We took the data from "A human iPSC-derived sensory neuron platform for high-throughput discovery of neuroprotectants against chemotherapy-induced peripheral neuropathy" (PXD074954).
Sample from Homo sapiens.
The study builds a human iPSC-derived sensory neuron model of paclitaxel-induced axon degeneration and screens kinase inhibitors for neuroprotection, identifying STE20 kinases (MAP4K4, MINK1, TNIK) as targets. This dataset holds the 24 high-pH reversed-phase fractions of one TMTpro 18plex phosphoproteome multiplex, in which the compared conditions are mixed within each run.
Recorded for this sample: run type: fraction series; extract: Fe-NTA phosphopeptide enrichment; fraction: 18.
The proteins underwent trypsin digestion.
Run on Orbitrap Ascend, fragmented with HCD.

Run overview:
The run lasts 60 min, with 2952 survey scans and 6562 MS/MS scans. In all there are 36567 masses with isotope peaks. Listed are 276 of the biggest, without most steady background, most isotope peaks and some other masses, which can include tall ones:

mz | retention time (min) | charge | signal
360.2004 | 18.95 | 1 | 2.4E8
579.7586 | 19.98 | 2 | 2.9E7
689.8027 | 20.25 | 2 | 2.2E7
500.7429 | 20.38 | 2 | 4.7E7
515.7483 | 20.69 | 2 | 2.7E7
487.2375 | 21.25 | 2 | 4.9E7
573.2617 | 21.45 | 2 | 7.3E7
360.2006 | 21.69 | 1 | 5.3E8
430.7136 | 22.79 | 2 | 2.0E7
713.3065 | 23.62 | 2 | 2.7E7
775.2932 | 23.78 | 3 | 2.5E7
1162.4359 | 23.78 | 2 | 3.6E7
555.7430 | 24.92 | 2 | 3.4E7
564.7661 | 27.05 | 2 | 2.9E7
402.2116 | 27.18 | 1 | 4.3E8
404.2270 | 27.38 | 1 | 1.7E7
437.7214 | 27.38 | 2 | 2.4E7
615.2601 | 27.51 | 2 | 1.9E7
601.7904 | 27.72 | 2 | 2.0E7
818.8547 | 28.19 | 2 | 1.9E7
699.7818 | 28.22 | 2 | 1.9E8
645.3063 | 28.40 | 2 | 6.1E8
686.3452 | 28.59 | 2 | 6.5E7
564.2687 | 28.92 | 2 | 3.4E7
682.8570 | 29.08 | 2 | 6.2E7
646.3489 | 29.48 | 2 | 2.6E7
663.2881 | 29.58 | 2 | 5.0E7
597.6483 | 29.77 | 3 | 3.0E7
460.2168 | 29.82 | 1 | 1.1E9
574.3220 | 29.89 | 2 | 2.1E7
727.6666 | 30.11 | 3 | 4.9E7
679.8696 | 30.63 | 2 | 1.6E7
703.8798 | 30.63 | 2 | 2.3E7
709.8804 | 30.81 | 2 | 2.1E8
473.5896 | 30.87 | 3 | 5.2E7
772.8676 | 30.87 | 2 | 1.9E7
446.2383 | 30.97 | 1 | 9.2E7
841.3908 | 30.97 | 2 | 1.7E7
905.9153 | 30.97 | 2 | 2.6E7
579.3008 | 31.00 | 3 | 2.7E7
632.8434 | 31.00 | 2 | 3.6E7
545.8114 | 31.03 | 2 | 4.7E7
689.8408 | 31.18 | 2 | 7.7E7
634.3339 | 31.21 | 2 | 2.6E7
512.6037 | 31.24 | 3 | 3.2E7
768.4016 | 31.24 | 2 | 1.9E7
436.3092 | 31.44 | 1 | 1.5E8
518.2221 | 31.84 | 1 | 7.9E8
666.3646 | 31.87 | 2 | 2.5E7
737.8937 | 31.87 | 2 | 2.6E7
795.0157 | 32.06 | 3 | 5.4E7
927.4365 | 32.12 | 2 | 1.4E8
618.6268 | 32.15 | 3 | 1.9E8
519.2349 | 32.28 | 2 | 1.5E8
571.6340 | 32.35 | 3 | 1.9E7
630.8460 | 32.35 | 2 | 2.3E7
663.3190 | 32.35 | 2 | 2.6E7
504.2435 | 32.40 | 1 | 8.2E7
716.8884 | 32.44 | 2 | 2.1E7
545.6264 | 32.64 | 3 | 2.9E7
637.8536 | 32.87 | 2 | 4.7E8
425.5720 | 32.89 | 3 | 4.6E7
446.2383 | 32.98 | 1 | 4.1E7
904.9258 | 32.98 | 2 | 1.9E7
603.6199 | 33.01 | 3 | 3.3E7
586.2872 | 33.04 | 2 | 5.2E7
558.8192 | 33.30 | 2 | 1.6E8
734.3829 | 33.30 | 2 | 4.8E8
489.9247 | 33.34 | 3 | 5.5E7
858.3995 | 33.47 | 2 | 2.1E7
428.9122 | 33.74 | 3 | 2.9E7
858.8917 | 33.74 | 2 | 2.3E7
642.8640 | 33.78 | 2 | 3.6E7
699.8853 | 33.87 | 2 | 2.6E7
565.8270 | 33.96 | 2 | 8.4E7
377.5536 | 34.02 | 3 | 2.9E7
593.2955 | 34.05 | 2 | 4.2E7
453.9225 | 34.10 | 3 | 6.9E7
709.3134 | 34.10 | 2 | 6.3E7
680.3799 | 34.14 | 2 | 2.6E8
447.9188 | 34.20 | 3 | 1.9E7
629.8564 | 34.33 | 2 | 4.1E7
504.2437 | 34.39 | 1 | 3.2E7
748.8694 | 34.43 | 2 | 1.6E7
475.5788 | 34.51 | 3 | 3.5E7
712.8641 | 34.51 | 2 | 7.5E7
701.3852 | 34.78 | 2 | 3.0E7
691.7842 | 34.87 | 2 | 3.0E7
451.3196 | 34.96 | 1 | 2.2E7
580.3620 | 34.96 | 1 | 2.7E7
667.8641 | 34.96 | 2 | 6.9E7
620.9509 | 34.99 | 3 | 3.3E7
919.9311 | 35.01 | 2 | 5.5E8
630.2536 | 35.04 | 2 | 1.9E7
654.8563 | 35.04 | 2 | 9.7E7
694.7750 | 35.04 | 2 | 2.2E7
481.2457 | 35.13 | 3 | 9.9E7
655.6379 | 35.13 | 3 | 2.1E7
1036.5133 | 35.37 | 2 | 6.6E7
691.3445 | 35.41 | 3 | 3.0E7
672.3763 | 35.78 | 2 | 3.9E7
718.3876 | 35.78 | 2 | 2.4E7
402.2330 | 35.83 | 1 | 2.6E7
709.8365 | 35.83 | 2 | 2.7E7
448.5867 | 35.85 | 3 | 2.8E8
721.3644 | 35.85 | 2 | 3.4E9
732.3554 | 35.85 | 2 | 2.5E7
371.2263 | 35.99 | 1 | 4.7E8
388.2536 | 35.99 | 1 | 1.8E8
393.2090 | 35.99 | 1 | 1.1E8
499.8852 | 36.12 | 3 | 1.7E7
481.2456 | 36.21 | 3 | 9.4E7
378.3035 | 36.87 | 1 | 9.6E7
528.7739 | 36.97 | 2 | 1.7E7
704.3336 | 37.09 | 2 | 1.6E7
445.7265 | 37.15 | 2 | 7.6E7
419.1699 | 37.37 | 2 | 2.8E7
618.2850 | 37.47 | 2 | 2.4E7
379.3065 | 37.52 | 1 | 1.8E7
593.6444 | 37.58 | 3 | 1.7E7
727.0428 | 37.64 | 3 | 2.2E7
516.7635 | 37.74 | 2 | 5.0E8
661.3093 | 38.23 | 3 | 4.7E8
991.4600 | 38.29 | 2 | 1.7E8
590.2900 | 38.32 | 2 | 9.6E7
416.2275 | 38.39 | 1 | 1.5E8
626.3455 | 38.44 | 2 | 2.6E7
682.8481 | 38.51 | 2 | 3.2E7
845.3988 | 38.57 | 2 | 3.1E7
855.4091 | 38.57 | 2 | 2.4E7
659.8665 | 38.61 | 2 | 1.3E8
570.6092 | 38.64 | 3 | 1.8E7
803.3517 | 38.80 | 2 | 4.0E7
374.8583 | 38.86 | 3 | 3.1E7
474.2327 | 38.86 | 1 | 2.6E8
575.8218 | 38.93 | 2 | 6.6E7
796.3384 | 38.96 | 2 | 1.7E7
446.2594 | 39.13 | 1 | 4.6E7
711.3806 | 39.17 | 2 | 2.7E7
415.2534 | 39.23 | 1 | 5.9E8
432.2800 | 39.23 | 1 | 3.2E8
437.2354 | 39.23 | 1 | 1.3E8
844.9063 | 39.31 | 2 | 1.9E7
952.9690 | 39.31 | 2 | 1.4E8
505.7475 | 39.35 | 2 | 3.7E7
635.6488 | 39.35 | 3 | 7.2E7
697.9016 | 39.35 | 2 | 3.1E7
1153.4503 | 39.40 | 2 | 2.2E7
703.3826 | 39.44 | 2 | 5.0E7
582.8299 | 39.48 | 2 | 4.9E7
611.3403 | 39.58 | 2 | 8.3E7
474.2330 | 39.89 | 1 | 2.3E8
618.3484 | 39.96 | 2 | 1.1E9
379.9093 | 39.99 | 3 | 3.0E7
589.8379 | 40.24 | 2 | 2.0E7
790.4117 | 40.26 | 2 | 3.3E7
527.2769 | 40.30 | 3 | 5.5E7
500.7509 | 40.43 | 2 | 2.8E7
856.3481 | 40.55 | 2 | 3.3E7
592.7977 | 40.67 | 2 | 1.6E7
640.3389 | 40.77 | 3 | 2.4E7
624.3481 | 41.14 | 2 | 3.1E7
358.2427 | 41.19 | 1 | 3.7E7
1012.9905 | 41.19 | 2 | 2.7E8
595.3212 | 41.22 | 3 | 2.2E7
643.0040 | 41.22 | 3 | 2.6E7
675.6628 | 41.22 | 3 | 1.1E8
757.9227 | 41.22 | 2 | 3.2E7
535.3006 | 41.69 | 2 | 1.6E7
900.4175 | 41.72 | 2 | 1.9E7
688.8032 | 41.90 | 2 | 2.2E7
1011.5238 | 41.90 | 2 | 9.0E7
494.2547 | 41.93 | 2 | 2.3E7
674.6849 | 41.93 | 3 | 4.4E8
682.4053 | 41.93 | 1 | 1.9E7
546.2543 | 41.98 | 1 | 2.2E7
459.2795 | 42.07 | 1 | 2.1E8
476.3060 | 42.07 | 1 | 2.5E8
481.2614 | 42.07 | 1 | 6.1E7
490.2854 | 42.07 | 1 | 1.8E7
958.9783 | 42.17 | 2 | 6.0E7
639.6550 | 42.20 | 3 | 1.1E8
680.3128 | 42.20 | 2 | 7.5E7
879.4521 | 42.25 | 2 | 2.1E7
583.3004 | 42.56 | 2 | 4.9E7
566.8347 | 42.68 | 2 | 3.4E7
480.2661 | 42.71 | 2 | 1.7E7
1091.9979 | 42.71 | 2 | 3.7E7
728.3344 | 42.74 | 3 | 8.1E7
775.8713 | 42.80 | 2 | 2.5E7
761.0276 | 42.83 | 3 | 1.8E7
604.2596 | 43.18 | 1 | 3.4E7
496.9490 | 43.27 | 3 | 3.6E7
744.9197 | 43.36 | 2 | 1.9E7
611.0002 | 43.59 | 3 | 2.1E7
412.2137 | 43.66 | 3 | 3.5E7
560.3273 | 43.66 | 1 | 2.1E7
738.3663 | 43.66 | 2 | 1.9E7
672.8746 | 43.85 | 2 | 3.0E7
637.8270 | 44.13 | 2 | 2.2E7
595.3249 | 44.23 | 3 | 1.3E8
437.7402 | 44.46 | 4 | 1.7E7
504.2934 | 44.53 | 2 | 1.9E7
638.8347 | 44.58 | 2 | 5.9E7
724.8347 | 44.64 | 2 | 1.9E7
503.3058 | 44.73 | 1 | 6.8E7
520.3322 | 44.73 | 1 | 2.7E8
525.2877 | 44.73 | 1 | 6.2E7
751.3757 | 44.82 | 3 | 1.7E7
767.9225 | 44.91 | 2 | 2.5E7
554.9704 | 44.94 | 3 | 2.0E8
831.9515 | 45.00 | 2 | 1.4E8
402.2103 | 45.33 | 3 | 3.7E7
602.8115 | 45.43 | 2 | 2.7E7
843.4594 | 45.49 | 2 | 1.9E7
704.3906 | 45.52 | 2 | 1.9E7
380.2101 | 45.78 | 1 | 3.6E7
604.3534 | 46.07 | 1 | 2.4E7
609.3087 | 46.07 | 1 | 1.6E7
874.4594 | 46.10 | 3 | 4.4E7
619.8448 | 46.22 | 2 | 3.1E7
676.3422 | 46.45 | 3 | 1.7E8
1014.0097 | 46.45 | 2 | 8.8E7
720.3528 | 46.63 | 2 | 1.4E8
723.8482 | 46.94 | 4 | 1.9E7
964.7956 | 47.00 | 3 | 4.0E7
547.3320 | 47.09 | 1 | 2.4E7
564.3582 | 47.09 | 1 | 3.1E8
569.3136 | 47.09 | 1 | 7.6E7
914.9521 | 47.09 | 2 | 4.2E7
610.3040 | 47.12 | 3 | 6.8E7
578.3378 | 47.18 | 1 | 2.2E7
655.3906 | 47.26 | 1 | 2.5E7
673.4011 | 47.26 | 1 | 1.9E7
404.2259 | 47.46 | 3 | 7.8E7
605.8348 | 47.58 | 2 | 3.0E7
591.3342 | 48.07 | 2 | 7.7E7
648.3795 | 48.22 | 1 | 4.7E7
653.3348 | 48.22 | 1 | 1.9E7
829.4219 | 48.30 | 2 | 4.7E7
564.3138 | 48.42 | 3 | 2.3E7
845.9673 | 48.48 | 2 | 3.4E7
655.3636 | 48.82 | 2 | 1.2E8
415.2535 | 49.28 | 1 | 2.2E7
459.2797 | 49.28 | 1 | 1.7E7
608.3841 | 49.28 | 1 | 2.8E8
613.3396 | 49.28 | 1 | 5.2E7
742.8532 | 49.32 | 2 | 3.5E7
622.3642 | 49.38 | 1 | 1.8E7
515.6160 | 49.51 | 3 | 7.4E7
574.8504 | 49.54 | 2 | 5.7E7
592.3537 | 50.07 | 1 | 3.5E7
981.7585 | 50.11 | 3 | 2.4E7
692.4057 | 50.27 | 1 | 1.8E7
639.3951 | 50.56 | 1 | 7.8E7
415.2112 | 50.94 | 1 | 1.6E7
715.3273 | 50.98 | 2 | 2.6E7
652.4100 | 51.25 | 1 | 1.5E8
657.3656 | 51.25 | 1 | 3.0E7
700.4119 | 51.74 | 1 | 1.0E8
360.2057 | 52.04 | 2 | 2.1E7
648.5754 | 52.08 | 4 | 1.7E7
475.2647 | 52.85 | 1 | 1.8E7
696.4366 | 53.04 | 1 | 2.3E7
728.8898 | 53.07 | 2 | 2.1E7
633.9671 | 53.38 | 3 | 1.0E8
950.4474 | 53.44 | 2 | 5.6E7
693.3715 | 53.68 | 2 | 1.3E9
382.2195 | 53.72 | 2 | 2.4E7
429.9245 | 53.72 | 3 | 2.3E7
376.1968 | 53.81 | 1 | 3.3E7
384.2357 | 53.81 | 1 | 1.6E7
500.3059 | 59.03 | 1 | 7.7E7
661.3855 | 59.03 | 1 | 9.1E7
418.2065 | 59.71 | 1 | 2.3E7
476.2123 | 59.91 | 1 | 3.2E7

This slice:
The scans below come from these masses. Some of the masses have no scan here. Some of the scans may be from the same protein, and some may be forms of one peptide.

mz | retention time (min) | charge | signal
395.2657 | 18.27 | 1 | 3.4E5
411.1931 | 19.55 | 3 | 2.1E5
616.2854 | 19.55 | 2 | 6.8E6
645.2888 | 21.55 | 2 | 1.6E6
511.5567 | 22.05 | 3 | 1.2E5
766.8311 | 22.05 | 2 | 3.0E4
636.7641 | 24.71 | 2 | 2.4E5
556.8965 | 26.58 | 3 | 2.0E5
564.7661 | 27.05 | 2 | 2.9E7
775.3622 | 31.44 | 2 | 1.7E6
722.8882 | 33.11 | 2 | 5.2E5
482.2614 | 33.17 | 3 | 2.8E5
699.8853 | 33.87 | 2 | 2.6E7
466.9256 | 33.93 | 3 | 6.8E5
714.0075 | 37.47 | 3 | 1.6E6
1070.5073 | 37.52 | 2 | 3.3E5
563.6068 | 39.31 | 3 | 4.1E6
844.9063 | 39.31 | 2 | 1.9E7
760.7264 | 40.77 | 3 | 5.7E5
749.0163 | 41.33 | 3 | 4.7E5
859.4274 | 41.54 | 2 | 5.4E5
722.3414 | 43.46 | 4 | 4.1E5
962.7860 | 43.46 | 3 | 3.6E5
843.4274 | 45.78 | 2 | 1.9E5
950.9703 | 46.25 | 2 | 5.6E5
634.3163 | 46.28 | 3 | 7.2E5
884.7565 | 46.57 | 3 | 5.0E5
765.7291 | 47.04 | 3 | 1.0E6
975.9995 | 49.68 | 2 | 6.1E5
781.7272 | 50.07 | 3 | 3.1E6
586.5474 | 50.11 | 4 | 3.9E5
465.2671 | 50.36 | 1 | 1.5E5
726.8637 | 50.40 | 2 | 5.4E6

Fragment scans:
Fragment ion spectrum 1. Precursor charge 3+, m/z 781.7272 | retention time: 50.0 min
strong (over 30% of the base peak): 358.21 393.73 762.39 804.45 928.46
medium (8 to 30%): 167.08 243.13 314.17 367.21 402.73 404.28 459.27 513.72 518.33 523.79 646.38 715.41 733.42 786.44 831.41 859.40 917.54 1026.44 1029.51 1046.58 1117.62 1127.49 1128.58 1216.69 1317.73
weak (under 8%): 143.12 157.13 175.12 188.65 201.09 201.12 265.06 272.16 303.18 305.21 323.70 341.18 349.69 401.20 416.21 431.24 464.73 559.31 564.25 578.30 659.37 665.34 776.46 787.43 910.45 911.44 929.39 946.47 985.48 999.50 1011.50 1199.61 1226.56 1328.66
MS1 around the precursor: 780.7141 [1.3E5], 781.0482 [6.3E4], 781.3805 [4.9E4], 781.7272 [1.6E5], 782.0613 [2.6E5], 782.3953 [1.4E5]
Candidates, best first:
1) [+304.2071]-VNQSALEAVTPS[+79.9663]PSFQQR [99%]
Protein: DCC-interacting protein 13-alpha (APPL1, Q9UKG1)
Explained peaks: y1 at 175.12; int EA at 201.09; int VT at 201.12; int LE at 243.13; int PS[+79.9663] at 265.06; int SAL at 272.16; y2 at 303.18; cleaved tag at 305.21; int ALE at 314.17; int SALE at 401.20; b1 at 404.28; y7-H3PO4²⁺ at 416.21; y3 at 431.24; y8-H3PO4²⁺ at 464.73; y8²⁺ at 513.72; b2 at 518.33; y9²⁺ at 564.25; y4 at 578.30; b3 at 646.38; y5 at 665.34; b4-H2O at 715.41; b4 at 733.42; y6 at 762.39; a5 at 776.46; b5-H2O at 786.44; b5-NH3 at 787.43; b5 at 804.45; y7-H3PO4 at 831.41; b6 at 917.54; y8-H3PO4 at 928.46; y7 at 929.39; y8 at 1026.44; y9-H3PO4 at 1029.51; b7 at 1046.58; b8 at 1117.62; y9 at 1127.49; y10-H3PO4 at 1128.58; y11-H3PO4 at 1199.61; b9 at 1216.69; y10 at 1226.56; b10 at 1317.73; y12-H3PO4 at 1328.66

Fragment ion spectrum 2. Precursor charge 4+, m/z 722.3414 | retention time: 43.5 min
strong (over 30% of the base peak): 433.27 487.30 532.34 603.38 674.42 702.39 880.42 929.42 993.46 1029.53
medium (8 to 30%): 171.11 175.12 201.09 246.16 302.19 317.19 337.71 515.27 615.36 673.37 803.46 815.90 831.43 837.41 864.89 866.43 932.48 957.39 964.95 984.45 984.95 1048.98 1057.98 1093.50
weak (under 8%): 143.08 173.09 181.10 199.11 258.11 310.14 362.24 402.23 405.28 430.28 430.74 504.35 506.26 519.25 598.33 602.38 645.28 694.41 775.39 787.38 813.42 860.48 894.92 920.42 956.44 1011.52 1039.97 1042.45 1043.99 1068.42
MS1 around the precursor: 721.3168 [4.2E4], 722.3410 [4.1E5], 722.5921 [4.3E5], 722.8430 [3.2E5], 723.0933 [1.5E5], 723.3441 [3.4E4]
Candidates, best first:
1) [+304.2071]-GAVAAEGAS[+79.9663]DTEREEPTESQGLAAR [99%]
Protein: PHD and RING finger domain-containing protein 1 (PHRF1, Q9P1Y6)
Explained peaks: int AA at 143.08; int AV at 171.11; int AE-CO at 173.09; y1 at 175.12; int PT-H2O at 181.10; int PT at 199.11; int AE at 201.09; y2 at 246.16; int AEG at 258.11; y3 at 317.19; b1 at 362.24; a2 at 405.28; y4 at 430.28; b2 at 433.27; y5 at 487.30; a3 at 504.35; y10-H2O²⁺ at 506.26; y10²⁺ at 515.27; b3 at 532.34; y6-NH3 at 598.33; b4 at 603.38; y6 at 615.36; b5 at 674.42; y7 at 702.39; b6 at 803.46; y8-H2O at 813.42; b14-H3PO4²⁺ at 815.90; y8 at 831.43; y15²⁺ at 837.41; b7 at 860.48; b14²⁺ at 864.89; b15-H3PO4²⁺ at 880.42; y16²⁺ at 894.92; b15²⁺ at 929.42; y9 at 932.48; y18-H3PO4²⁺ at 964.95; y19-H3PO4²⁺ at 993.46; y10-H2O at 1011.52; y10 at 1029.53; y19²⁺ at 1042.45; b18-H3PO4²⁺ at 1043.99; y20-H3PO4²⁺ at 1057.98; y21-H3PO4²⁺ at 1093.50

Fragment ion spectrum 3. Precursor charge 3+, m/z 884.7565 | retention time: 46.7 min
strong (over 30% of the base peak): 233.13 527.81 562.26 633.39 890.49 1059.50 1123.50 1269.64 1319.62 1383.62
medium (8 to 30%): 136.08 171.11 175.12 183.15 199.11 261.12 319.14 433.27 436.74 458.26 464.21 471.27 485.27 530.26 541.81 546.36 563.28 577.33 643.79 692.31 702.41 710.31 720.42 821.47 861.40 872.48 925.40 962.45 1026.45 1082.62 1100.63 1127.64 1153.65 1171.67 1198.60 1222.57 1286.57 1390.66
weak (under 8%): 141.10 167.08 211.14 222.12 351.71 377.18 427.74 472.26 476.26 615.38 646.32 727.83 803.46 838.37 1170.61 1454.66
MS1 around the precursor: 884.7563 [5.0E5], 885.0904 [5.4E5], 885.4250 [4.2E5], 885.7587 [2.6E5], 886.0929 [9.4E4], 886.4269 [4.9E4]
Candidates, best first:
1) [+304.2071]-QLSSTS[+79.9663]PLAPYPTSQM[+15.9949]VSSDR [98%]
Protein: CREB-regulated transcription coactivator 3 (CRTC3, Q6UUV7)
Explained peaks: Imm-Y at 136.08; int PT-CO at 171.11; y1 at 175.12; int PL-CO at 183.15; int PT at 199.11; int PL at 211.14; int PY-CO at 233.13; int PY at 261.12; y3 at 377.18; b1 at 433.27; y4 at 464.21; y10-CH4SO²⁺ at 530.26; b2 at 546.36; y10²⁺ at 562.26; y5 at 563.28; b3-H2O at 615.38; b3 at 633.39; y11²⁺ at 643.79; y6-CH4SO at 646.32; y12²⁺ at 692.31; b4-H2O at 702.41; y6 at 710.31; b4 at 720.42; y13²⁺ at 727.83; b5-H2O at 803.46; b5 at 821.47; y7 at 838.37; y8-CH4SO at 861.40; b6-H3PO4 at 890.49; y8 at 925.40; y9-CH4SO at 962.45; y9 at 1026.45; y10-CH4SO at 1059.50; b8-H3PO4 at 1100.63; y10 at 1123.50; a8 at 1170.61; b9-H3PO4 at 1171.67; b8 at 1198.60; y11-CH4SO at 1222.57; b9 at 1269.64; y11 at 1286.57; y12-CH4SO at 1319.62; y12 at 1383.62; y13-CH4SO at 1390.66; y13 at 1454.66

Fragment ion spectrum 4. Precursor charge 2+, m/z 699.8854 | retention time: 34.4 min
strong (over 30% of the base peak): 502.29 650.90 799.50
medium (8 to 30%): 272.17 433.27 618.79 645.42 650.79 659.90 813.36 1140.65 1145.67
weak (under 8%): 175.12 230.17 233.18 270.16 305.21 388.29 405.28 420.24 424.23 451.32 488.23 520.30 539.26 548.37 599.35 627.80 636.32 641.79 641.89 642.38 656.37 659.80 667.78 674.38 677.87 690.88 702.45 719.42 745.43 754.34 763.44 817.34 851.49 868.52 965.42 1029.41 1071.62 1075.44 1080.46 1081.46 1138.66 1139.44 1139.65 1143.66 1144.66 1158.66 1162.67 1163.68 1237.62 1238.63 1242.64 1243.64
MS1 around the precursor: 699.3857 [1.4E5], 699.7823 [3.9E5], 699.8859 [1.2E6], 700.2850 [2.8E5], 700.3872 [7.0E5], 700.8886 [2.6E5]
Candidates, best first:
1) [+304.2071]-QS[+79.9663]PGPPK[+304.2071] [99%]
Protein: Transmembrane protein 132A (TMEM132A, Q24JP5)
Explained peaks: cleaved tag at 305.21; a1 at 405.28; b1 at 433.27; y1 at 451.32; b2-H3PO4 at 502.29; y2 at 548.37; b3-H3PO4 at 599.35; y3 at 645.42; precursor-H3PO4²⁺ at 650.90; b4-H3PO4 at 656.37; precursor-H2O²⁺ at 690.88; y4 at 702.45; b4 at 754.34; y5 at 799.50; y6-H3PO4 at 868.52

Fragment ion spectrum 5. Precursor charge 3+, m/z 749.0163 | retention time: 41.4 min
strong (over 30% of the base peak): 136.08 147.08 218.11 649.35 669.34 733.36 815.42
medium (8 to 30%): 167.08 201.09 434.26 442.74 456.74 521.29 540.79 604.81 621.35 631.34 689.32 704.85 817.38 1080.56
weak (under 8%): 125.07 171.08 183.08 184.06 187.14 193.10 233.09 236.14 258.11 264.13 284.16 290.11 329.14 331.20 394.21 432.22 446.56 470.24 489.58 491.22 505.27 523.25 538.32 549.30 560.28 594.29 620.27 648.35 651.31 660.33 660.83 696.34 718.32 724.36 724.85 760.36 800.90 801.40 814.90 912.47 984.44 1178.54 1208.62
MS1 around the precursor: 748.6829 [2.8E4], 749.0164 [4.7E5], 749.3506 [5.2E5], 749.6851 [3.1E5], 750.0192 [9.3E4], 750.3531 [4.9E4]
Candidates, best first:
1) [+304.2071]-ESQPS[+79.9663]PPAQEAGYSTLAQ [99%]
Protein: Microtubule-associated protein 2 (MAP2, P11137)
Explained peaks: Imm-Y at 136.08; y1 at 147.08; y2-NH3 at 201.09; y2 at 218.11; int QE at 258.11; int AQE at 329.14; y3 at 331.20; int PPAQ at 394.21; b1 at 434.26; b2 at 521.29; int PPAQE at 523.25; int PPAQEA at 594.29; a3 at 621.35; b3-H2O at 631.34; b3 at 649.35; b5-H3PO4 at 815.42; b6-H3PO4 at 912.47; b8-H3PO4 at 1080.56; b8 at 1178.54; b9-H3PO4 at 1208.62

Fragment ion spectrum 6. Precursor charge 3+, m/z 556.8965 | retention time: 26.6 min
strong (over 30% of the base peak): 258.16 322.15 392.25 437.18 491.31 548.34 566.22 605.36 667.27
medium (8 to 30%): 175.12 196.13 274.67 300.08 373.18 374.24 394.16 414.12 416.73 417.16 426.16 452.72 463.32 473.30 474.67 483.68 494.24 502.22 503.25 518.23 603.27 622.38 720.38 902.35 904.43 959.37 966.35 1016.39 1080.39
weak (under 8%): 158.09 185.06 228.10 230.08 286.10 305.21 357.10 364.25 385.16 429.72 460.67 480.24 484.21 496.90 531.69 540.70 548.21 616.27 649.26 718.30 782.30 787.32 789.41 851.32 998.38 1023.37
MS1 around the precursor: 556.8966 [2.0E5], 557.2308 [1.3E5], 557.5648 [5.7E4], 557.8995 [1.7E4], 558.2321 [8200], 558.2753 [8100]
Candidates, best first:
1) [+304.2071]-SVGGDS[+79.9663]DTEDM[+15.9949]R [99%]
Protein: Protein TASOR (TASOR, Q9UK61)
Explained peaks: y1-NH3 at 158.09; y1 at 175.12; int GGD at 230.08; y2-CH4SO at 258.16; cleaved tag at 305.21; y2 at 322.15; a1 at 364.25; y3-CH4SO at 373.18; b1 at 392.25; y7-H3PO4²⁺ at 426.16; y3 at 437.18; a2 at 463.32; b2-H2O at 473.30; y8-H3PO4²⁺ at 483.68; b2 at 491.31; y4-CH4SO at 502.22; y10-H3PO4²⁺ at 540.70; y4-H2O at 548.21; b3 at 548.34; y4 at 566.22; y5-CH4SO at 603.27; b4 at 605.36; y5-H2O at 649.26; y5 at 667.27; y6-CH4SO at 718.30; b5 at 720.38; y6 at 782.30; b6-H3PO4 at 789.41; y7-H3PO4 at 851.32; b7-H3PO4 at 904.43; y8-H3PO4 at 966.35; y9-H3PO4 at 1023.37; y10-H3PO4 at 1080.39

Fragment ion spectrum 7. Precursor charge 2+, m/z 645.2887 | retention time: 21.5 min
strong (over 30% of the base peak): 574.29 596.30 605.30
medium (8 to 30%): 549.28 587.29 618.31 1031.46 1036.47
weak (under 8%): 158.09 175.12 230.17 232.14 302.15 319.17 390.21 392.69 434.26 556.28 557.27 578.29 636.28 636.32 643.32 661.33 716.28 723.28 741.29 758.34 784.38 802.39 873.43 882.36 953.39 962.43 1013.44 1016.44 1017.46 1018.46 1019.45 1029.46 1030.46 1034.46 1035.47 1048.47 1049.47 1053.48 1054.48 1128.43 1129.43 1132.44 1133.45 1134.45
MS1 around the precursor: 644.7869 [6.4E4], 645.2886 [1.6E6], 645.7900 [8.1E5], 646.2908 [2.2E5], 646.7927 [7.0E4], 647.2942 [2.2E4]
Candidates, best first:
1) [+304.2071]-EDS[+79.9663]PSASGR [99%]
Protein: PHD and RING finger domain-containing protein 1 (PHRF1, Q9P1Y6)
Explained peaks: y1-NH3 at 158.09; y1 at 175.12; y2 at 232.14; y3-NH3 at 302.15; y3 at 319.17; y4 at 390.21; b1 at 434.26; b2 at 549.28; y6-H2O at 556.28; y6-NH3 at 557.27; y6 at 574.29; precursor-H3PO4²⁺ at 596.30; b3-H3PO4 at 618.31; precursor-H2O²⁺ at 636.28; y7-H3PO4 at 643.32; b3 at 716.28; y7-H2O at 723.28; y7 at 741.29; y8-H3PO4 at 758.34; b5-H3PO4 at 802.39; b6-H3PO4 at 873.43; b5-H2O at 882.36; b6-H2O at 953.39

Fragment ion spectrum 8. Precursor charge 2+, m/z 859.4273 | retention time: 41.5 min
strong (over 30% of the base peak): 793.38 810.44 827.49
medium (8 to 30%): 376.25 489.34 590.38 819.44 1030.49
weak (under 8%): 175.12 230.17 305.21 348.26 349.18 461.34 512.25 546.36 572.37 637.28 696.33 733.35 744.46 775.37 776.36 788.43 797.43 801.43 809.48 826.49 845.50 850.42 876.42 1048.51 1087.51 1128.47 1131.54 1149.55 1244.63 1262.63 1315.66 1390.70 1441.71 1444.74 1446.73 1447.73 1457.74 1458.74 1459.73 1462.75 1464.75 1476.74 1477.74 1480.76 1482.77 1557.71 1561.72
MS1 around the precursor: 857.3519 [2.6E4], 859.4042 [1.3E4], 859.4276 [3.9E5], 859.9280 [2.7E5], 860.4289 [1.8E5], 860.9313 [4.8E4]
Candidates, best first:
1) [+304.2071]-AITPGT[+79.9663]PPSYSSR [99%]
Protein: Microtubule-associated protein 2 (MAP2, P11137)
Explained peaks: y1 at 175.12; cleaved tag at 305.21; a1 at 348.26; y3 at 349.18; b1 at 376.25; a2 at 461.34; b2 at 489.34; y4 at 512.25; b3-H2O at 572.37; b3 at 590.38; y6 at 696.33; b5 at 744.46; y7-H2O at 775.37; y7-NH3 at 776.36; y7 at 793.38; precursor-H3PO4²⁺ at 810.44; b6-H3PO4 at 827.49; precursor-H2O²⁺ at 850.42; y8-H3PO4 at 876.42; y10-H3PO4 at 1030.49; y10 at 1128.47; y11-H3PO4 at 1131.54; y12-H3PO4 at 1244.63

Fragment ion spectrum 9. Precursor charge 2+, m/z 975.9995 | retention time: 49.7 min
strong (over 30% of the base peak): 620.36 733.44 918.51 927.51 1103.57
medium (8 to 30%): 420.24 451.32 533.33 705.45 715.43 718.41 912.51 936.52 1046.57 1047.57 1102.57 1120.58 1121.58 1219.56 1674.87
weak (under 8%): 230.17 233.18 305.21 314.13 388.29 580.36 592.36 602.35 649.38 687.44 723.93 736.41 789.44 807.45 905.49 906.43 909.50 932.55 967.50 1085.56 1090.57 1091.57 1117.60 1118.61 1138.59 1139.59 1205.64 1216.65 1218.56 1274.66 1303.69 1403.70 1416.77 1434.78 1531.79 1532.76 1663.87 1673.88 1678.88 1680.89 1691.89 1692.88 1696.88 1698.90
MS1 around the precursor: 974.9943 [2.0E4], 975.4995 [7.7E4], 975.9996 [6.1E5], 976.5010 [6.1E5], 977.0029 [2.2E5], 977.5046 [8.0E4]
Candidates, best first:
1) [+304.2071]-DLSIPTDASS[+79.9663]EK[+304.2071] [80%]
2) [+304.2071]-DLSIPTDAS[+79.9663]SEK[+304.2071] [15%]
The doubt is over which residue is modified.
Protein: Microtubule-associated protein 2 (MAP2, P11137)
Explained peaks (top candidate): cleaved tag at 305.21; int PTD at 314.13; b1 at 420.24; y1 at 451.32; b2 at 533.33; y2 at 580.36; a3 at 592.36; b3-H2O at 602.35; b3 at 620.36; y3-H3PO4 at 649.38; a4 at 705.45; b4-H2O at 715.43; b4 at 733.44; y4-H3PO4 at 736.41; y5-H3PO4 at 807.45; b7 at 1046.57; b8 at 1117.60; y8-H3PO4 at 1120.58; y8 at 1218.56; y8 iso1 at 1219.56

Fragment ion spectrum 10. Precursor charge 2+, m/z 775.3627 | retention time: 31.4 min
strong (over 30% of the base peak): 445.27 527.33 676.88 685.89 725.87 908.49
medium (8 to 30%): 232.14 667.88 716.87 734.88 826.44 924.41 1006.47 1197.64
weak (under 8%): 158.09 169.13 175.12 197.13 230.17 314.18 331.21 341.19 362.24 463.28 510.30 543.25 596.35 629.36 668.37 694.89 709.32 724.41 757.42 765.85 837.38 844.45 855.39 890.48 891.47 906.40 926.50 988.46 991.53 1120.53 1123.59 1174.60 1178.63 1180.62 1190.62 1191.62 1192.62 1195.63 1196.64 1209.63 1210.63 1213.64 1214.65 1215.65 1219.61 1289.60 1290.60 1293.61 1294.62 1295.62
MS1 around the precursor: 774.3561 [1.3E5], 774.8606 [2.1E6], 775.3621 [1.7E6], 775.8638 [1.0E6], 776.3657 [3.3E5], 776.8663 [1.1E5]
Candidates, best first: unassigned

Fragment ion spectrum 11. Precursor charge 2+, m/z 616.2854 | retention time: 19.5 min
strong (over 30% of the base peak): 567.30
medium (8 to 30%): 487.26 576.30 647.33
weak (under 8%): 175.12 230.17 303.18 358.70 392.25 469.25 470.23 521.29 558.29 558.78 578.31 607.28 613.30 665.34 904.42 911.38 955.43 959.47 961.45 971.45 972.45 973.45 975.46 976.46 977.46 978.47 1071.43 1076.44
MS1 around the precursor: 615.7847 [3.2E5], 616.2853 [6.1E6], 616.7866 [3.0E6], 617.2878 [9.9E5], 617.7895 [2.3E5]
Candidates, best first:
1) [+304.2071]-SEGS[+79.9663]PSQR [99%]
Protein: Mitogen-activated protein kinase kinase kinase kinase 4 (MAP4K4, O95819)
Explained peaks: y1 at 175.12; y2 at 303.18; b1 at 392.25; y4-H2O at 469.25; y4-NH3 at 470.23; y4 at 487.26; b2 at 521.29; precursor-H3PO4²⁺ at 567.30; b3 at 578.31; precursor-H2O²⁺ at 607.28; y6-H3PO4 at 613.30; b4-H3PO4 at 647.33; b6-H2O at 911.38; b7-H3PO4 at 959.47

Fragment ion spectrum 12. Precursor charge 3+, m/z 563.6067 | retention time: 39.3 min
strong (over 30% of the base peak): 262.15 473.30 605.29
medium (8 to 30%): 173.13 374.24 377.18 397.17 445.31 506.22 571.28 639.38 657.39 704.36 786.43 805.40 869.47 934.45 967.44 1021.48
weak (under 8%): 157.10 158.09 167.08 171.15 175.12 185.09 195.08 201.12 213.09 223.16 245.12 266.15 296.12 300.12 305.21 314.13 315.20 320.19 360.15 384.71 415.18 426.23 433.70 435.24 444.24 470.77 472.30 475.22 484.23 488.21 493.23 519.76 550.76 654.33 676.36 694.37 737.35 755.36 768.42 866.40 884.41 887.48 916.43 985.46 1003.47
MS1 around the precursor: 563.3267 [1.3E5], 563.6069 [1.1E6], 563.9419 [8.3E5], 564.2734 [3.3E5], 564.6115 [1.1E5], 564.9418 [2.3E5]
Candidates, best first:
1) [+304.2071]-S[+79.9663]VPSETVVEDSR [99%]
Protein: Microtubule-associated protein 2 (MAP2, P11137)
Explained peaks: int PS-CO at 157.10; y1-NH3 at 158.09; int PS-H2O at 167.08; int TV-CO at 173.13; y1 at 175.12; int PS at 185.09; int TV at 201.12; y2-NH3 at 245.12; y2 at 262.15; int PSE-H2O at 296.12; cleaved tag at 305.21; int PSE at 314.13; y3-NH3 at 360.15; y3 at 377.18; int PSET at 415.18; b2-H3PO4 at 473.30; y4-H2O at 488.21; y4 at 506.22; y10-H2O²⁺ at 550.76; b2 at 571.28; y5 at 605.29; b4-H3PO4 at 657.39; y6 at 704.36; b4-H2O at 737.35; b4 at 755.36; b5-H3PO4 at 786.43; y7 at 805.40; b5-H2O at 866.40; b5 at 884.41; b6-H3PO4 at 887.48; y8-H2O at 916.43; y8 at 934.45; b6-H2O at 967.44; b6 at 985.46; y9-H2O at 1003.47; y9 at 1021.48

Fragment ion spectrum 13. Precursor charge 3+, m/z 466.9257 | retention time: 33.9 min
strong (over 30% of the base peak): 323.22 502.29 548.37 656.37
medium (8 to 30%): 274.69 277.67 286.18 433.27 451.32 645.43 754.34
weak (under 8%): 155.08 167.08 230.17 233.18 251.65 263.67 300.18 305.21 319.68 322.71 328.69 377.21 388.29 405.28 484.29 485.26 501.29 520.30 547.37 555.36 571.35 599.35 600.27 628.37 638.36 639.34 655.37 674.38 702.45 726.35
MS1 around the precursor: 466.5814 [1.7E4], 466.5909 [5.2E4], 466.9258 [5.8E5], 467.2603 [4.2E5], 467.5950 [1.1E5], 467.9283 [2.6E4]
Same neutral mass as scan 4, in a different charge state. Shared peaks include scan 4's b1, b4, y1, y2, y3 and y4.
Candidates, best first:
1) [+304.2071]-QS[+79.9663]PGPPK[+304.2071] [99%]
Protein: Transmembrane protein 132A (TMEM132A, Q24JP5)
Explained peaks: int PG at 155.08; y2²⁺ at 274.69; cleaved tag at 305.21; y3²⁺ at 323.22; a1 at 405.28; b1 at 433.27; y1 at 451.32; b2-H3PO4 at 502.29; y2 at 548.37; b3-H3PO4 at 599.35; b2 at 600.27; y3 at 645.43; b4-H3PO4 at 656.37; y4 at 702.45; a4 at 726.35; b4 at 754.34

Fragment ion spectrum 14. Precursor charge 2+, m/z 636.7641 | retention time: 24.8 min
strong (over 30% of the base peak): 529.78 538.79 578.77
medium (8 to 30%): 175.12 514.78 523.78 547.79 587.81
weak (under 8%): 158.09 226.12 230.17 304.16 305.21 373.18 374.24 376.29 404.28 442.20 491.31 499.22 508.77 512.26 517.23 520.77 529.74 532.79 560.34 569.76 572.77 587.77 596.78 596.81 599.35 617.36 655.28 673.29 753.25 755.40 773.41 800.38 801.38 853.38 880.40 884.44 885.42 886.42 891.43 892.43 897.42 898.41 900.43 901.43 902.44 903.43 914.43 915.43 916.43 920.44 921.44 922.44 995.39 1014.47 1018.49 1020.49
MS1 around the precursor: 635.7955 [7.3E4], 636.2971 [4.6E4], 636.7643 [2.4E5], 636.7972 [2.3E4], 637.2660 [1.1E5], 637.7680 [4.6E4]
Candidates, best first:
1) [+304.2071]-VSS[+79.9663]GSS[+79.9663]ER [75%]
2) [+304.2071]-VSS[+79.9663]GS[+79.9663]SER [15%]
The doubt is over which residue is modified.
Protein: Cytokine-like nuclear factor N-PAC (GLYR1, Q49A26)
Explained peaks (top candidate): y1-NH3 at 158.09; y1 at 175.12; y2 at 304.16; cleaved tag at 305.21; y3-H3PO4 at 373.18; a1 at 376.29; b1 at 404.28; b2 at 491.31; y5-H3PO4 at 517.23; b3-H3PO4 at 560.34; precursor-H3PO4²⁺ at 587.77; b4-H3PO4 at 617.36

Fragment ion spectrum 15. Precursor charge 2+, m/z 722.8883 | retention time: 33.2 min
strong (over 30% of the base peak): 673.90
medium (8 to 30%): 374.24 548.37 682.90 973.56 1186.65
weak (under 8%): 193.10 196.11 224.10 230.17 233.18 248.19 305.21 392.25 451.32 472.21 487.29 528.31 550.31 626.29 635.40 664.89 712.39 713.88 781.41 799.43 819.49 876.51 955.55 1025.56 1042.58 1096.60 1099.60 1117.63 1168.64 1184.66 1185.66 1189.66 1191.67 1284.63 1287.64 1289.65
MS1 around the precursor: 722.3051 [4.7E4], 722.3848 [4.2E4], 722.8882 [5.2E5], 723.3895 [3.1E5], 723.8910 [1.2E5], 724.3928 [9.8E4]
Candidates, best first:
1) [+304.2071]-S[+79.9663]PGPSSPK[+304.2071] [99%]
Protein: LIM domain kinase 2 (LIMK2, P53671)
Explained peaks: cleaved tag at 305.21; y1 at 451.32; b1 at 472.21; y7²⁺ at 487.29; b3-H3PO4 at 528.31; y2 at 548.37; b3 at 626.29; y3 at 635.40; precursor-H3PO4²⁺ at 673.90; b5-H3PO4 at 712.39; precursor-H2O²⁺ at 713.88; b6-H3PO4 at 799.43; y5 at 819.49; y6 at 876.51; y7-H2O at 955.55; y7 at 973.56

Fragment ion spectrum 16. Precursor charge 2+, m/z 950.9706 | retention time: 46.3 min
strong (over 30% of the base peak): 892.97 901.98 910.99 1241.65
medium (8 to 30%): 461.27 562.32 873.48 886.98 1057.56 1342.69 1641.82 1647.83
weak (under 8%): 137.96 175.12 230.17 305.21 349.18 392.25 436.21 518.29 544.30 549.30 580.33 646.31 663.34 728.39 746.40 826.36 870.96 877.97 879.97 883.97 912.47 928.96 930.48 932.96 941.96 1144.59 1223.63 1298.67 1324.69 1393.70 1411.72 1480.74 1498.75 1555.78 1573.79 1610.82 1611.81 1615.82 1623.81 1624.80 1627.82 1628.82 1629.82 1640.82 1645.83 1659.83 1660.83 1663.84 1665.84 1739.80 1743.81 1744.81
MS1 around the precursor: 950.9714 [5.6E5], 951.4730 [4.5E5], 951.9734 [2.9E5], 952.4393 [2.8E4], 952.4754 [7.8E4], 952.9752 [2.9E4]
Candidates, best first:
1) [+304.2071]-SS[+79.9663]TPSPSPLNLSSSR [85%]
2) [+304.2071]-SST[+79.9663]PSPSPLNLSSSR [10%]
The doubt is over which residue is modified.
Protein: Zinc finger E-box-binding homeobox 1 (ZEB1, P37275)
Explained peaks (top candidate): y1 at 175.12; cleaved tag at 305.21; y3 at 349.18; b1 at 392.25; y4 at 436.21; b2-H3PO4 at 461.27; y5 at 549.30; b3-H3PO4 at 562.32; y6-NH3 at 646.31; y6 at 663.34; b5-H3PO4 at 746.40; b5-H2O at 826.36; y8 at 873.48; precursor-H3PO4²⁺ at 901.98; b7-H3PO4 at 930.48; precursor-H2O²⁺ at 941.96; y10 at 1057.56; y11 at 1144.59; y12-H2O at 1223.63; y12 at 1241.65; y13-H2O at 1324.69; y13 at 1342.69; y14-H3PO4 at 1411.72

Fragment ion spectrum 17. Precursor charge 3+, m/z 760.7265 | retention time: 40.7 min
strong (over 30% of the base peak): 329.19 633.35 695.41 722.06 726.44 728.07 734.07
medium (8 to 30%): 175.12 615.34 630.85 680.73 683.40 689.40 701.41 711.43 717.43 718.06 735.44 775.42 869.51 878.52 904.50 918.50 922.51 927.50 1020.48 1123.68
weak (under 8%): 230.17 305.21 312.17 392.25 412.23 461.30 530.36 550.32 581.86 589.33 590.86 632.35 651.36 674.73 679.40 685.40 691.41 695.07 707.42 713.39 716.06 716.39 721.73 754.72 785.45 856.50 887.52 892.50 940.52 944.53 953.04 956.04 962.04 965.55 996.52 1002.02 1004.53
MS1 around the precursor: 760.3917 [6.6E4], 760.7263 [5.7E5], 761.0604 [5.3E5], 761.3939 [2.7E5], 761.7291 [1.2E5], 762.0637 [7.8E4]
Candidates, best first:
1) [+304.2071]-SGTT[+79.9663]PK[+304.2071]PVINST[+79.9663]PGR [90%]
2) [+304.2071]-SGTT[+79.9663]PK[+304.2071]PVINS[+79.9663]TPGR [5%]
The doubt is over which residue is modified.
Protein: Cell division cycle 5-like protein (CDC5L, Q99459)
Explained peaks (top candidate): y1 at 175.12; cleaved tag at 305.21; y3-NH3 at 312.17; y3 at 329.19; b1 at 392.25; y4-H3PO4 at 412.23; int PK[+304.2071] at 530.36; b3 at 550.32; b6-H3PO4²⁺ at 581.86; b6²⁺ at 630.85; b4-H3PO4 at 633.35; y11-H3PO4²⁺ at 726.44; precursor-H3PO4³⁺ at 728.07; precursor-H2O³⁺ at 754.72; y11²⁺ at 775.42; b9²⁺ at 785.45; y9-H3PO4 at 922.51; b12-H3PO4²⁺ at 927.50; y9 at 1020.48

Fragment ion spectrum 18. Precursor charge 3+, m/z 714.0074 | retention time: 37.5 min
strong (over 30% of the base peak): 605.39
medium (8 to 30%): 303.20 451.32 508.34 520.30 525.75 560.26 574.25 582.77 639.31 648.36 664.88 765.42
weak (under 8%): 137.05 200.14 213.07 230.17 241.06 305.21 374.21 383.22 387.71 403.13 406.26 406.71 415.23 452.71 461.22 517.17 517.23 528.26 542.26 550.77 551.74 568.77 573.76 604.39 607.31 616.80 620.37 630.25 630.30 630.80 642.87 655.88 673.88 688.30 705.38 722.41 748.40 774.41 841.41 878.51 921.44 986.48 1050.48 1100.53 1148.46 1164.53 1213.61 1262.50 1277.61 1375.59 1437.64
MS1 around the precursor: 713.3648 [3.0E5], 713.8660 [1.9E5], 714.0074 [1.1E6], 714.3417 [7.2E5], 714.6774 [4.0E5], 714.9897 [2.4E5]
Candidates, best first:
1) [+304.2071]-TNQGS[+79.9663]M[+15.9949]ENLC[+57.0215]PGK[+304.2071] [99%]
Protein: Inositol hexakisphosphate and diphosphoinositol-pentakisphosphate kinase 1 (PPIP5K1, Q6PFW1)
Explained peaks: y3²⁺ at 303.20; cleaved tag at 305.21; y4²⁺ at 383.22; b1 at 406.26; y1 at 451.32; y2 at 508.34; b2 at 520.30; y3 at 605.39; a3 at 620.37; b3 at 648.36; b4 at 705.38; y4-NH3 at 748.40; y4 at 765.42; b5-H3PO4 at 774.41; y5 at 878.51; b6-H3PO4 at 921.44; b7-H3PO4 at 1050.48; b7 at 1148.46; b8-H3PO4 at 1164.53; b8 at 1262.50; b9-H3PO4 at 1277.61; b9 at 1375.59; b10-H3PO4 at 1437.64

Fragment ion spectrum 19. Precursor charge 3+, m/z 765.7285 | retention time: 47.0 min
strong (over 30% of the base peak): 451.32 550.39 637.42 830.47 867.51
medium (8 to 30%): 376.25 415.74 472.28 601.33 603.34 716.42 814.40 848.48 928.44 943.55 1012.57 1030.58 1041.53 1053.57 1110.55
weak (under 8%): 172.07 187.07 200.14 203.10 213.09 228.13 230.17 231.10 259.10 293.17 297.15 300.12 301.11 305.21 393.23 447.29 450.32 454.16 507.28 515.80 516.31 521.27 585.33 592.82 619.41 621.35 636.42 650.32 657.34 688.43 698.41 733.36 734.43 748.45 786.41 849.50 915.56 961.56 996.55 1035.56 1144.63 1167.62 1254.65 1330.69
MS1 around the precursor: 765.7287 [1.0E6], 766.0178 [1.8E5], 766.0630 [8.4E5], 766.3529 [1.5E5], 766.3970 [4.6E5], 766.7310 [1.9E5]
Candidates, best first:
1) [+304.2071]-AAS[+79.9663]SLNLSNGETESVK[+304.2071] [75%]
2) [+304.2071]-AASS[+79.9663]LNLSNGETESVK[+304.2071] [25%]
The doubt is over which residue is modified.
Protein: Mitogen-activated protein kinase kinase kinase kinase 4 (MAP4K4, O95819)
Explained peaks (top candidate): int NG at 172.07; int GE at 187.07; int LN-CO at 200.14; int ET-CO at 203.10; int ET-H2O at 213.09; int LN at 228.13; int ET at 231.10; int SNG at 259.10; int NGE at 301.11; cleaved tag at 305.21; b1 at 376.25; b2 at 447.29; y1 at 451.32; b3-H3PO4 at 516.31; y2 at 550.39; b4-H3PO4 at 603.34; y3-H2O at 619.41; y3 at 637.42; b5-H3PO4 at 716.42; y4-H2O at 748.45; a5 at 786.41; b5 at 814.40; b6-H3PO4 at 830.47; y5-H2O at 849.50; y5 at 867.51; b6 at 928.44; b7-H3PO4 at 943.55; y6 at 996.55; b8-H3PO4 at 1030.58; y7-H2O at 1035.56; b7 at 1041.53; y7 at 1053.57; b8-H2O at 1110.55; b9-H3PO4 at 1144.63; y8 at 1167.62; y9 at 1254.65; b11-H3PO4 at 1330.69

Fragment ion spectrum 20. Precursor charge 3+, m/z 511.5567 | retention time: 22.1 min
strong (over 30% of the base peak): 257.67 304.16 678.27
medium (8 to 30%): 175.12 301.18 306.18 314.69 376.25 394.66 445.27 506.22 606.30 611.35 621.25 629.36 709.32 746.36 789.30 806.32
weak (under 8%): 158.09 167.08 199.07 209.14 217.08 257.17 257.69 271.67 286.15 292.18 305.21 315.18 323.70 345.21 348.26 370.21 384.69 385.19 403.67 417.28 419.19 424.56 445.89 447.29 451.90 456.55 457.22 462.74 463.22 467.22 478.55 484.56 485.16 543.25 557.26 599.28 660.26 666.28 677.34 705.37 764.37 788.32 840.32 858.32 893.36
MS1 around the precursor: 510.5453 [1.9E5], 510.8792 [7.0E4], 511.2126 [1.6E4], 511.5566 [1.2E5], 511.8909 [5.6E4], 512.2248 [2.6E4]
Candidates, best first:
1) [+304.2071]-AS[+79.9663]PSQGDSDER [99%]
Protein: Zinc finger E-box-binding homeobox 1 (ZEB1, P37275)
Explained peaks: y1-NH3 at 158.09; y1 at 175.12; y2-H2O at 286.15; y2 at 304.16; cleaved tag at 305.21; a1 at 348.26; b1 at 376.25; y7-H2O²⁺ at 394.66; y7²⁺ at 403.67; y3 at 419.19; b2-H3PO4 at 445.27; y4 at 506.22; b2 at 543.25; y5 at 621.25; b4-H3PO4 at 629.36; y6-H2O at 660.26; y6 at 678.27; b4-H2O at 709.32; y7-H2O at 788.32; y7-NH3 at 789.30; y7 at 806.32; y8 at 893.36

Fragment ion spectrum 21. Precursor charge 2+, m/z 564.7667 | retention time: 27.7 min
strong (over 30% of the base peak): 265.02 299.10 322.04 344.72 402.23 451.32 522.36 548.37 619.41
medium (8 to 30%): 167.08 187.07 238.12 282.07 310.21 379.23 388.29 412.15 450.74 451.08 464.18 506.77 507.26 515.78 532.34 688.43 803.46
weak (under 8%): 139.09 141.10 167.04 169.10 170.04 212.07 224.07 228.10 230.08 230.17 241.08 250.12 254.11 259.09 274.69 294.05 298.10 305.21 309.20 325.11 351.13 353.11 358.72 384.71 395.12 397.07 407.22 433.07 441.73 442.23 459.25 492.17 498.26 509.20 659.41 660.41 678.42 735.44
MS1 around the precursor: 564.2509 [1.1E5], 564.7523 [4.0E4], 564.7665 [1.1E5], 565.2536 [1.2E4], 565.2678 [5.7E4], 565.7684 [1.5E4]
Candidates, best first:
1) [+42.0106]-ANDS[+79.9663]PAK[+304.2071] [99%]
Protein: Mitogen-activated protein kinase kinase kinase kinase 4 (MAP4K4, O95819)
Explained peaks: int PA-CO at 141.10; int PA at 169.10; b2 at 228.10; int ND at 230.08; cleaved tag at 305.21; b3-H2O at 325.11; y4-H3PO4²⁺ at 344.72; int NDS[+79.9663] at 397.07; y5-H3PO4²⁺ at 402.23; b4-H3PO4 at 412.15; y1 at 451.32; y6-H3PO4²⁺ at 459.25; b5-H3PO4 at 509.20; precursor-H3PO4²⁺ at 515.78; y2 at 522.36; y3 at 619.41; y4-H3PO4 at 688.43; y5-H3PO4 at 803.46

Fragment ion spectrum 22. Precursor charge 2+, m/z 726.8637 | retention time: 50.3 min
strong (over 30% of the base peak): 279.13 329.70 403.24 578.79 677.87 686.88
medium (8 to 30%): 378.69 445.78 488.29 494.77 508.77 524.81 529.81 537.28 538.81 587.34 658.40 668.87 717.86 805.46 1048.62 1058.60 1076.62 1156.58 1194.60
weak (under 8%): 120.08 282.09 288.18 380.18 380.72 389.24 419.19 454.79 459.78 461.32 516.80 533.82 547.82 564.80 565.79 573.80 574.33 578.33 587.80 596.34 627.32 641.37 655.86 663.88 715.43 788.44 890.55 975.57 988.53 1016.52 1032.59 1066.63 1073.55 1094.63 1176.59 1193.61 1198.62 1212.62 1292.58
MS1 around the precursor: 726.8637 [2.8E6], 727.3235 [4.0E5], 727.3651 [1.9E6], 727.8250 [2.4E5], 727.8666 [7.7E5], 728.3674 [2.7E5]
Candidates, best first:
1) [+304.2071]-RNT[+79.9663]FIGTPY [99%]
Protein: Mitogen-activated protein kinase kinase kinase kinase 4 (MAP4K4, O95819) (or a close relative)
Explained peaks: Imm-F at 120.08; y2 at 279.13; y3 at 380.18; b4-H3PO4²⁺ at 403.24; y4-H2O at 419.19; b5-H3PO4²⁺ at 459.78; b1 at 461.32; b6-H3PO4²⁺ at 488.29; b5²⁺ at 508.77; b6²⁺ at 537.28; b7-H3PO4²⁺ at 538.81; b7-H2O²⁺ at 578.79; b8-H3PO4²⁺ at 587.34; b7²⁺ at 587.80; b8-H2O²⁺ at 627.32; b3-H3PO4 at 658.40; precursor-H3PO4²⁺ at 677.87; precursor-H2O²⁺ at 717.86; b4-H3PO4 at 805.46; b6-H3PO4 at 975.57; a5 at 988.53; b5 at 1016.52; b6 at 1073.55; b7-H3PO4 at 1076.62; b7-H2O at 1156.58

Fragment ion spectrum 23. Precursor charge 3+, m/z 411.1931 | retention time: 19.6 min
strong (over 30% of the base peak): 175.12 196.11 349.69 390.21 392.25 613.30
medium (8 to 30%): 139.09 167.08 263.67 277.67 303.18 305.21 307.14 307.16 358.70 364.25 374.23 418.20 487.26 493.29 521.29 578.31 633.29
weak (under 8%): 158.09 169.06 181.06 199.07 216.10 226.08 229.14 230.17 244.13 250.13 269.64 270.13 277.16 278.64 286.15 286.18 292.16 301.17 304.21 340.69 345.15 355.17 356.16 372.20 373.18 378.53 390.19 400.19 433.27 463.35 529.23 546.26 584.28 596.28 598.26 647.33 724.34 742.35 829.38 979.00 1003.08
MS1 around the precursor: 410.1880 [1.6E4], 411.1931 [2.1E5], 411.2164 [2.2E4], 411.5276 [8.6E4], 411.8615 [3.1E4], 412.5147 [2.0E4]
Same neutral mass as scan 11, in a different charge state and at about the same time. The peaks in common include scan 11's b1, b2, b3, y1, y2 and y4.
Candidates, best first:
1) [+304.2071]-SEGS[+79.9663]PSQR [99%]
Protein: Mitogen-activated protein kinase kinase kinase kinase 4 (MAP4K4, O95819)
Explained peaks: y1-NH3 at 158.09; y1 at 175.12; int SQ at 216.10; y4²⁺ at 244.13; y5-H3PO4²⁺ at 278.64; y2-NH3 at 286.15; y2 at 303.18; cleaved tag at 305.21; y6-H3PO4²⁺ at 307.16; a1 at 364.25; y3-H2O at 372.20; y3-NH3 at 373.18; precursor-H3PO4³⁺ at 378.53; y3 at 390.21; b1 at 392.25; y4 at 487.26; a2 at 493.29; b2 at 521.29; b3 at 578.31; y6-H3PO4 at 613.30; b4-H3PO4 at 647.33; y7-H3PO4 at 742.35

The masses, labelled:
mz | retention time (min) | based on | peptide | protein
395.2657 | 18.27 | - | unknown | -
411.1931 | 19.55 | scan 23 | [+304.2071]-SEGS[+79.9663]PSQR | MAP4K4
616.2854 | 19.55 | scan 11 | [+304.2071]-SEGS[+79.9663]PSQR | MAP4K4
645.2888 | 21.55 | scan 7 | [+304.2071]-EDS[+79.9663]PSASGR | PHRF1
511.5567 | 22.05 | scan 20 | [+304.2071]-AS[+79.9663]PSQGDSDER | ZEB1
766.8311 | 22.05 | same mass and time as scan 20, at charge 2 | [+304.2071]-AS[+79.9663]PSQGDSDER | ZEB1
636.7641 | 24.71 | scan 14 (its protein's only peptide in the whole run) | [+304.2071]-VSS[+79.9663]GSS[+79.9663]ER (site uncertain) | GLYR1 (rests on one peptide)
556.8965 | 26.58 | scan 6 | [+304.2071]-SVGGDS[+79.9663]DTEDM[+15.9949]R | TASOR
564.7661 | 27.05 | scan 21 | [+42.0106]-ANDS[+79.9663]PAK[+304.2071] | MAP4K4
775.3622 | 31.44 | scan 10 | unknown | -
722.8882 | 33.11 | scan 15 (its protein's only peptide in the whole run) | [+304.2071]-S[+79.9663]PGPSSPK[+304.2071] | LIMK2 (rests on one peptide)
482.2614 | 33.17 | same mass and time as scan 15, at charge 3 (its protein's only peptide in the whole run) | [+304.2071]-S[+79.9663]PGPSSPK[+304.2071] | LIMK2 (rests on one peptide)
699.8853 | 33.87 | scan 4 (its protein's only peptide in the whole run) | [+304.2071]-QS[+79.9663]PGPPK[+304.2071] | TMEM132A (rests on one peptide)
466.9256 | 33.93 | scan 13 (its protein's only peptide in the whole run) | [+304.2071]-QS[+79.9663]PGPPK[+304.2071] | TMEM132A (rests on one peptide)
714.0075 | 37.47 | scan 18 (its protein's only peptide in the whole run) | [+304.2071]-TNQGS[+79.9663]M[+15.9949]ENLC[+57.0215]PGK[+304.2071] | PPIP5K1 (rests on one peptide)
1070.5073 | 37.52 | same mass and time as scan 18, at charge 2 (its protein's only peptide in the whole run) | [+304.2071]-TNQGS[+79.9663]M[+15.9949]ENLC[+57.0215]PGK[+304.2071] | PPIP5K1 (rests on one peptide)
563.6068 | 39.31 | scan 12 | [+304.2071]-S[+79.9663]VPSETVVEDSR | MAP2
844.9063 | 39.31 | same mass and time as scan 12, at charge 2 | [+304.2071]-S[+79.9663]VPSETVVEDSR | MAP2
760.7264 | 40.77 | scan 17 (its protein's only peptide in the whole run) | [+304.2071]-SGTT[+79.9663]PK[+304.2071]PVINST[+79.9663]PGR (site uncertain) | CDC5L (rests on one peptide)
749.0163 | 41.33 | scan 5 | [+304.2071]-ESQPS[+79.9663]PPAQEAGYSTLAQ | MAP2
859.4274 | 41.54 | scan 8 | [+304.2071]-AITPGT[+79.9663]PPSYSSR | MAP2
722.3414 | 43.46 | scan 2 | [+304.2071]-GAVAAEGAS[+79.9663]DTEREEPTESQGLAAR | PHRF1
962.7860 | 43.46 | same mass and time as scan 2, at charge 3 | [+304.2071]-GAVAAEGAS[+79.9663]DTEREEPTESQGLAAR | PHRF1
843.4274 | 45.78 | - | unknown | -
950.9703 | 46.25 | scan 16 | [+304.2071]-SS[+79.9663]TPSPSPLNLSSSR (site uncertain) | ZEB1
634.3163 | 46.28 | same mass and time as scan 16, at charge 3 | [+304.2071]-SS[+79.9663]TPSPSPLNLSSSR (site uncertain) | ZEB1
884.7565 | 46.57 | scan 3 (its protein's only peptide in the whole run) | [+304.2071]-QLSSTS[+79.9663]PLAPYPTSQM[+15.9949]VSSDR | CRTC3 (rests on one peptide)
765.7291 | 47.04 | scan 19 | [+304.2071]-AAS[+79.9663]SLNLSNGETESVK[+304.2071] (site uncertain) | MAP4K4
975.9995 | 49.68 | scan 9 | [+304.2071]-DLSIPTDASS[+79.9663]EK[+304.2071] (site uncertain) | MAP2
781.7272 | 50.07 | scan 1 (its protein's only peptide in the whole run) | [+304.2071]-VNQSALEAVTPS[+79.9663]PSFQQR | APPL1 (rests on one peptide)
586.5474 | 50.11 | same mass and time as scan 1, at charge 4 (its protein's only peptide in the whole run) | [+304.2071]-VNQSALEAVTPS[+79.9663]PSFQQR | APPL1 (rests on one peptide)
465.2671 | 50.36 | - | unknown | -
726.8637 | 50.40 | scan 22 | [+304.2071]-RNT[+79.9663]FIGTPY | MAP4K4 (or a close relative)

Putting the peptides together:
- Scans 2 and 7: 2 peptides of PHD and RING finger domain-containing protein 1 (PHRF1, Q9P1Y6). These scans cover residues 907-931 and 1369-1377 of its 1649 residues.
- Scans 5, 8, 9 and 12: 4 peptides of Microtubule-associated protein 2 (MAP2, P11137). These scans cover residues 625-642, 833-844, 1003-1014 and 1600-1612 of its 1827 residues.
- Scans 11, 19, 21, 22 and 23: 4 peptides of Mitogen-activated protein kinase kinase kinase kinase 4 (MAP4K4, O95819). These scans cover residues 2-8, 185-193, 712-719 and 798-813 of its 1239 residues. 1 of the peptides could also come from a close relative.
- Scans 16 and 20: 2 peptides of Zinc finger E-box-binding homeobox 1 (ZEB1, P37275). These scans cover residues 700-714 and 1015-1025 of its 1124 residues.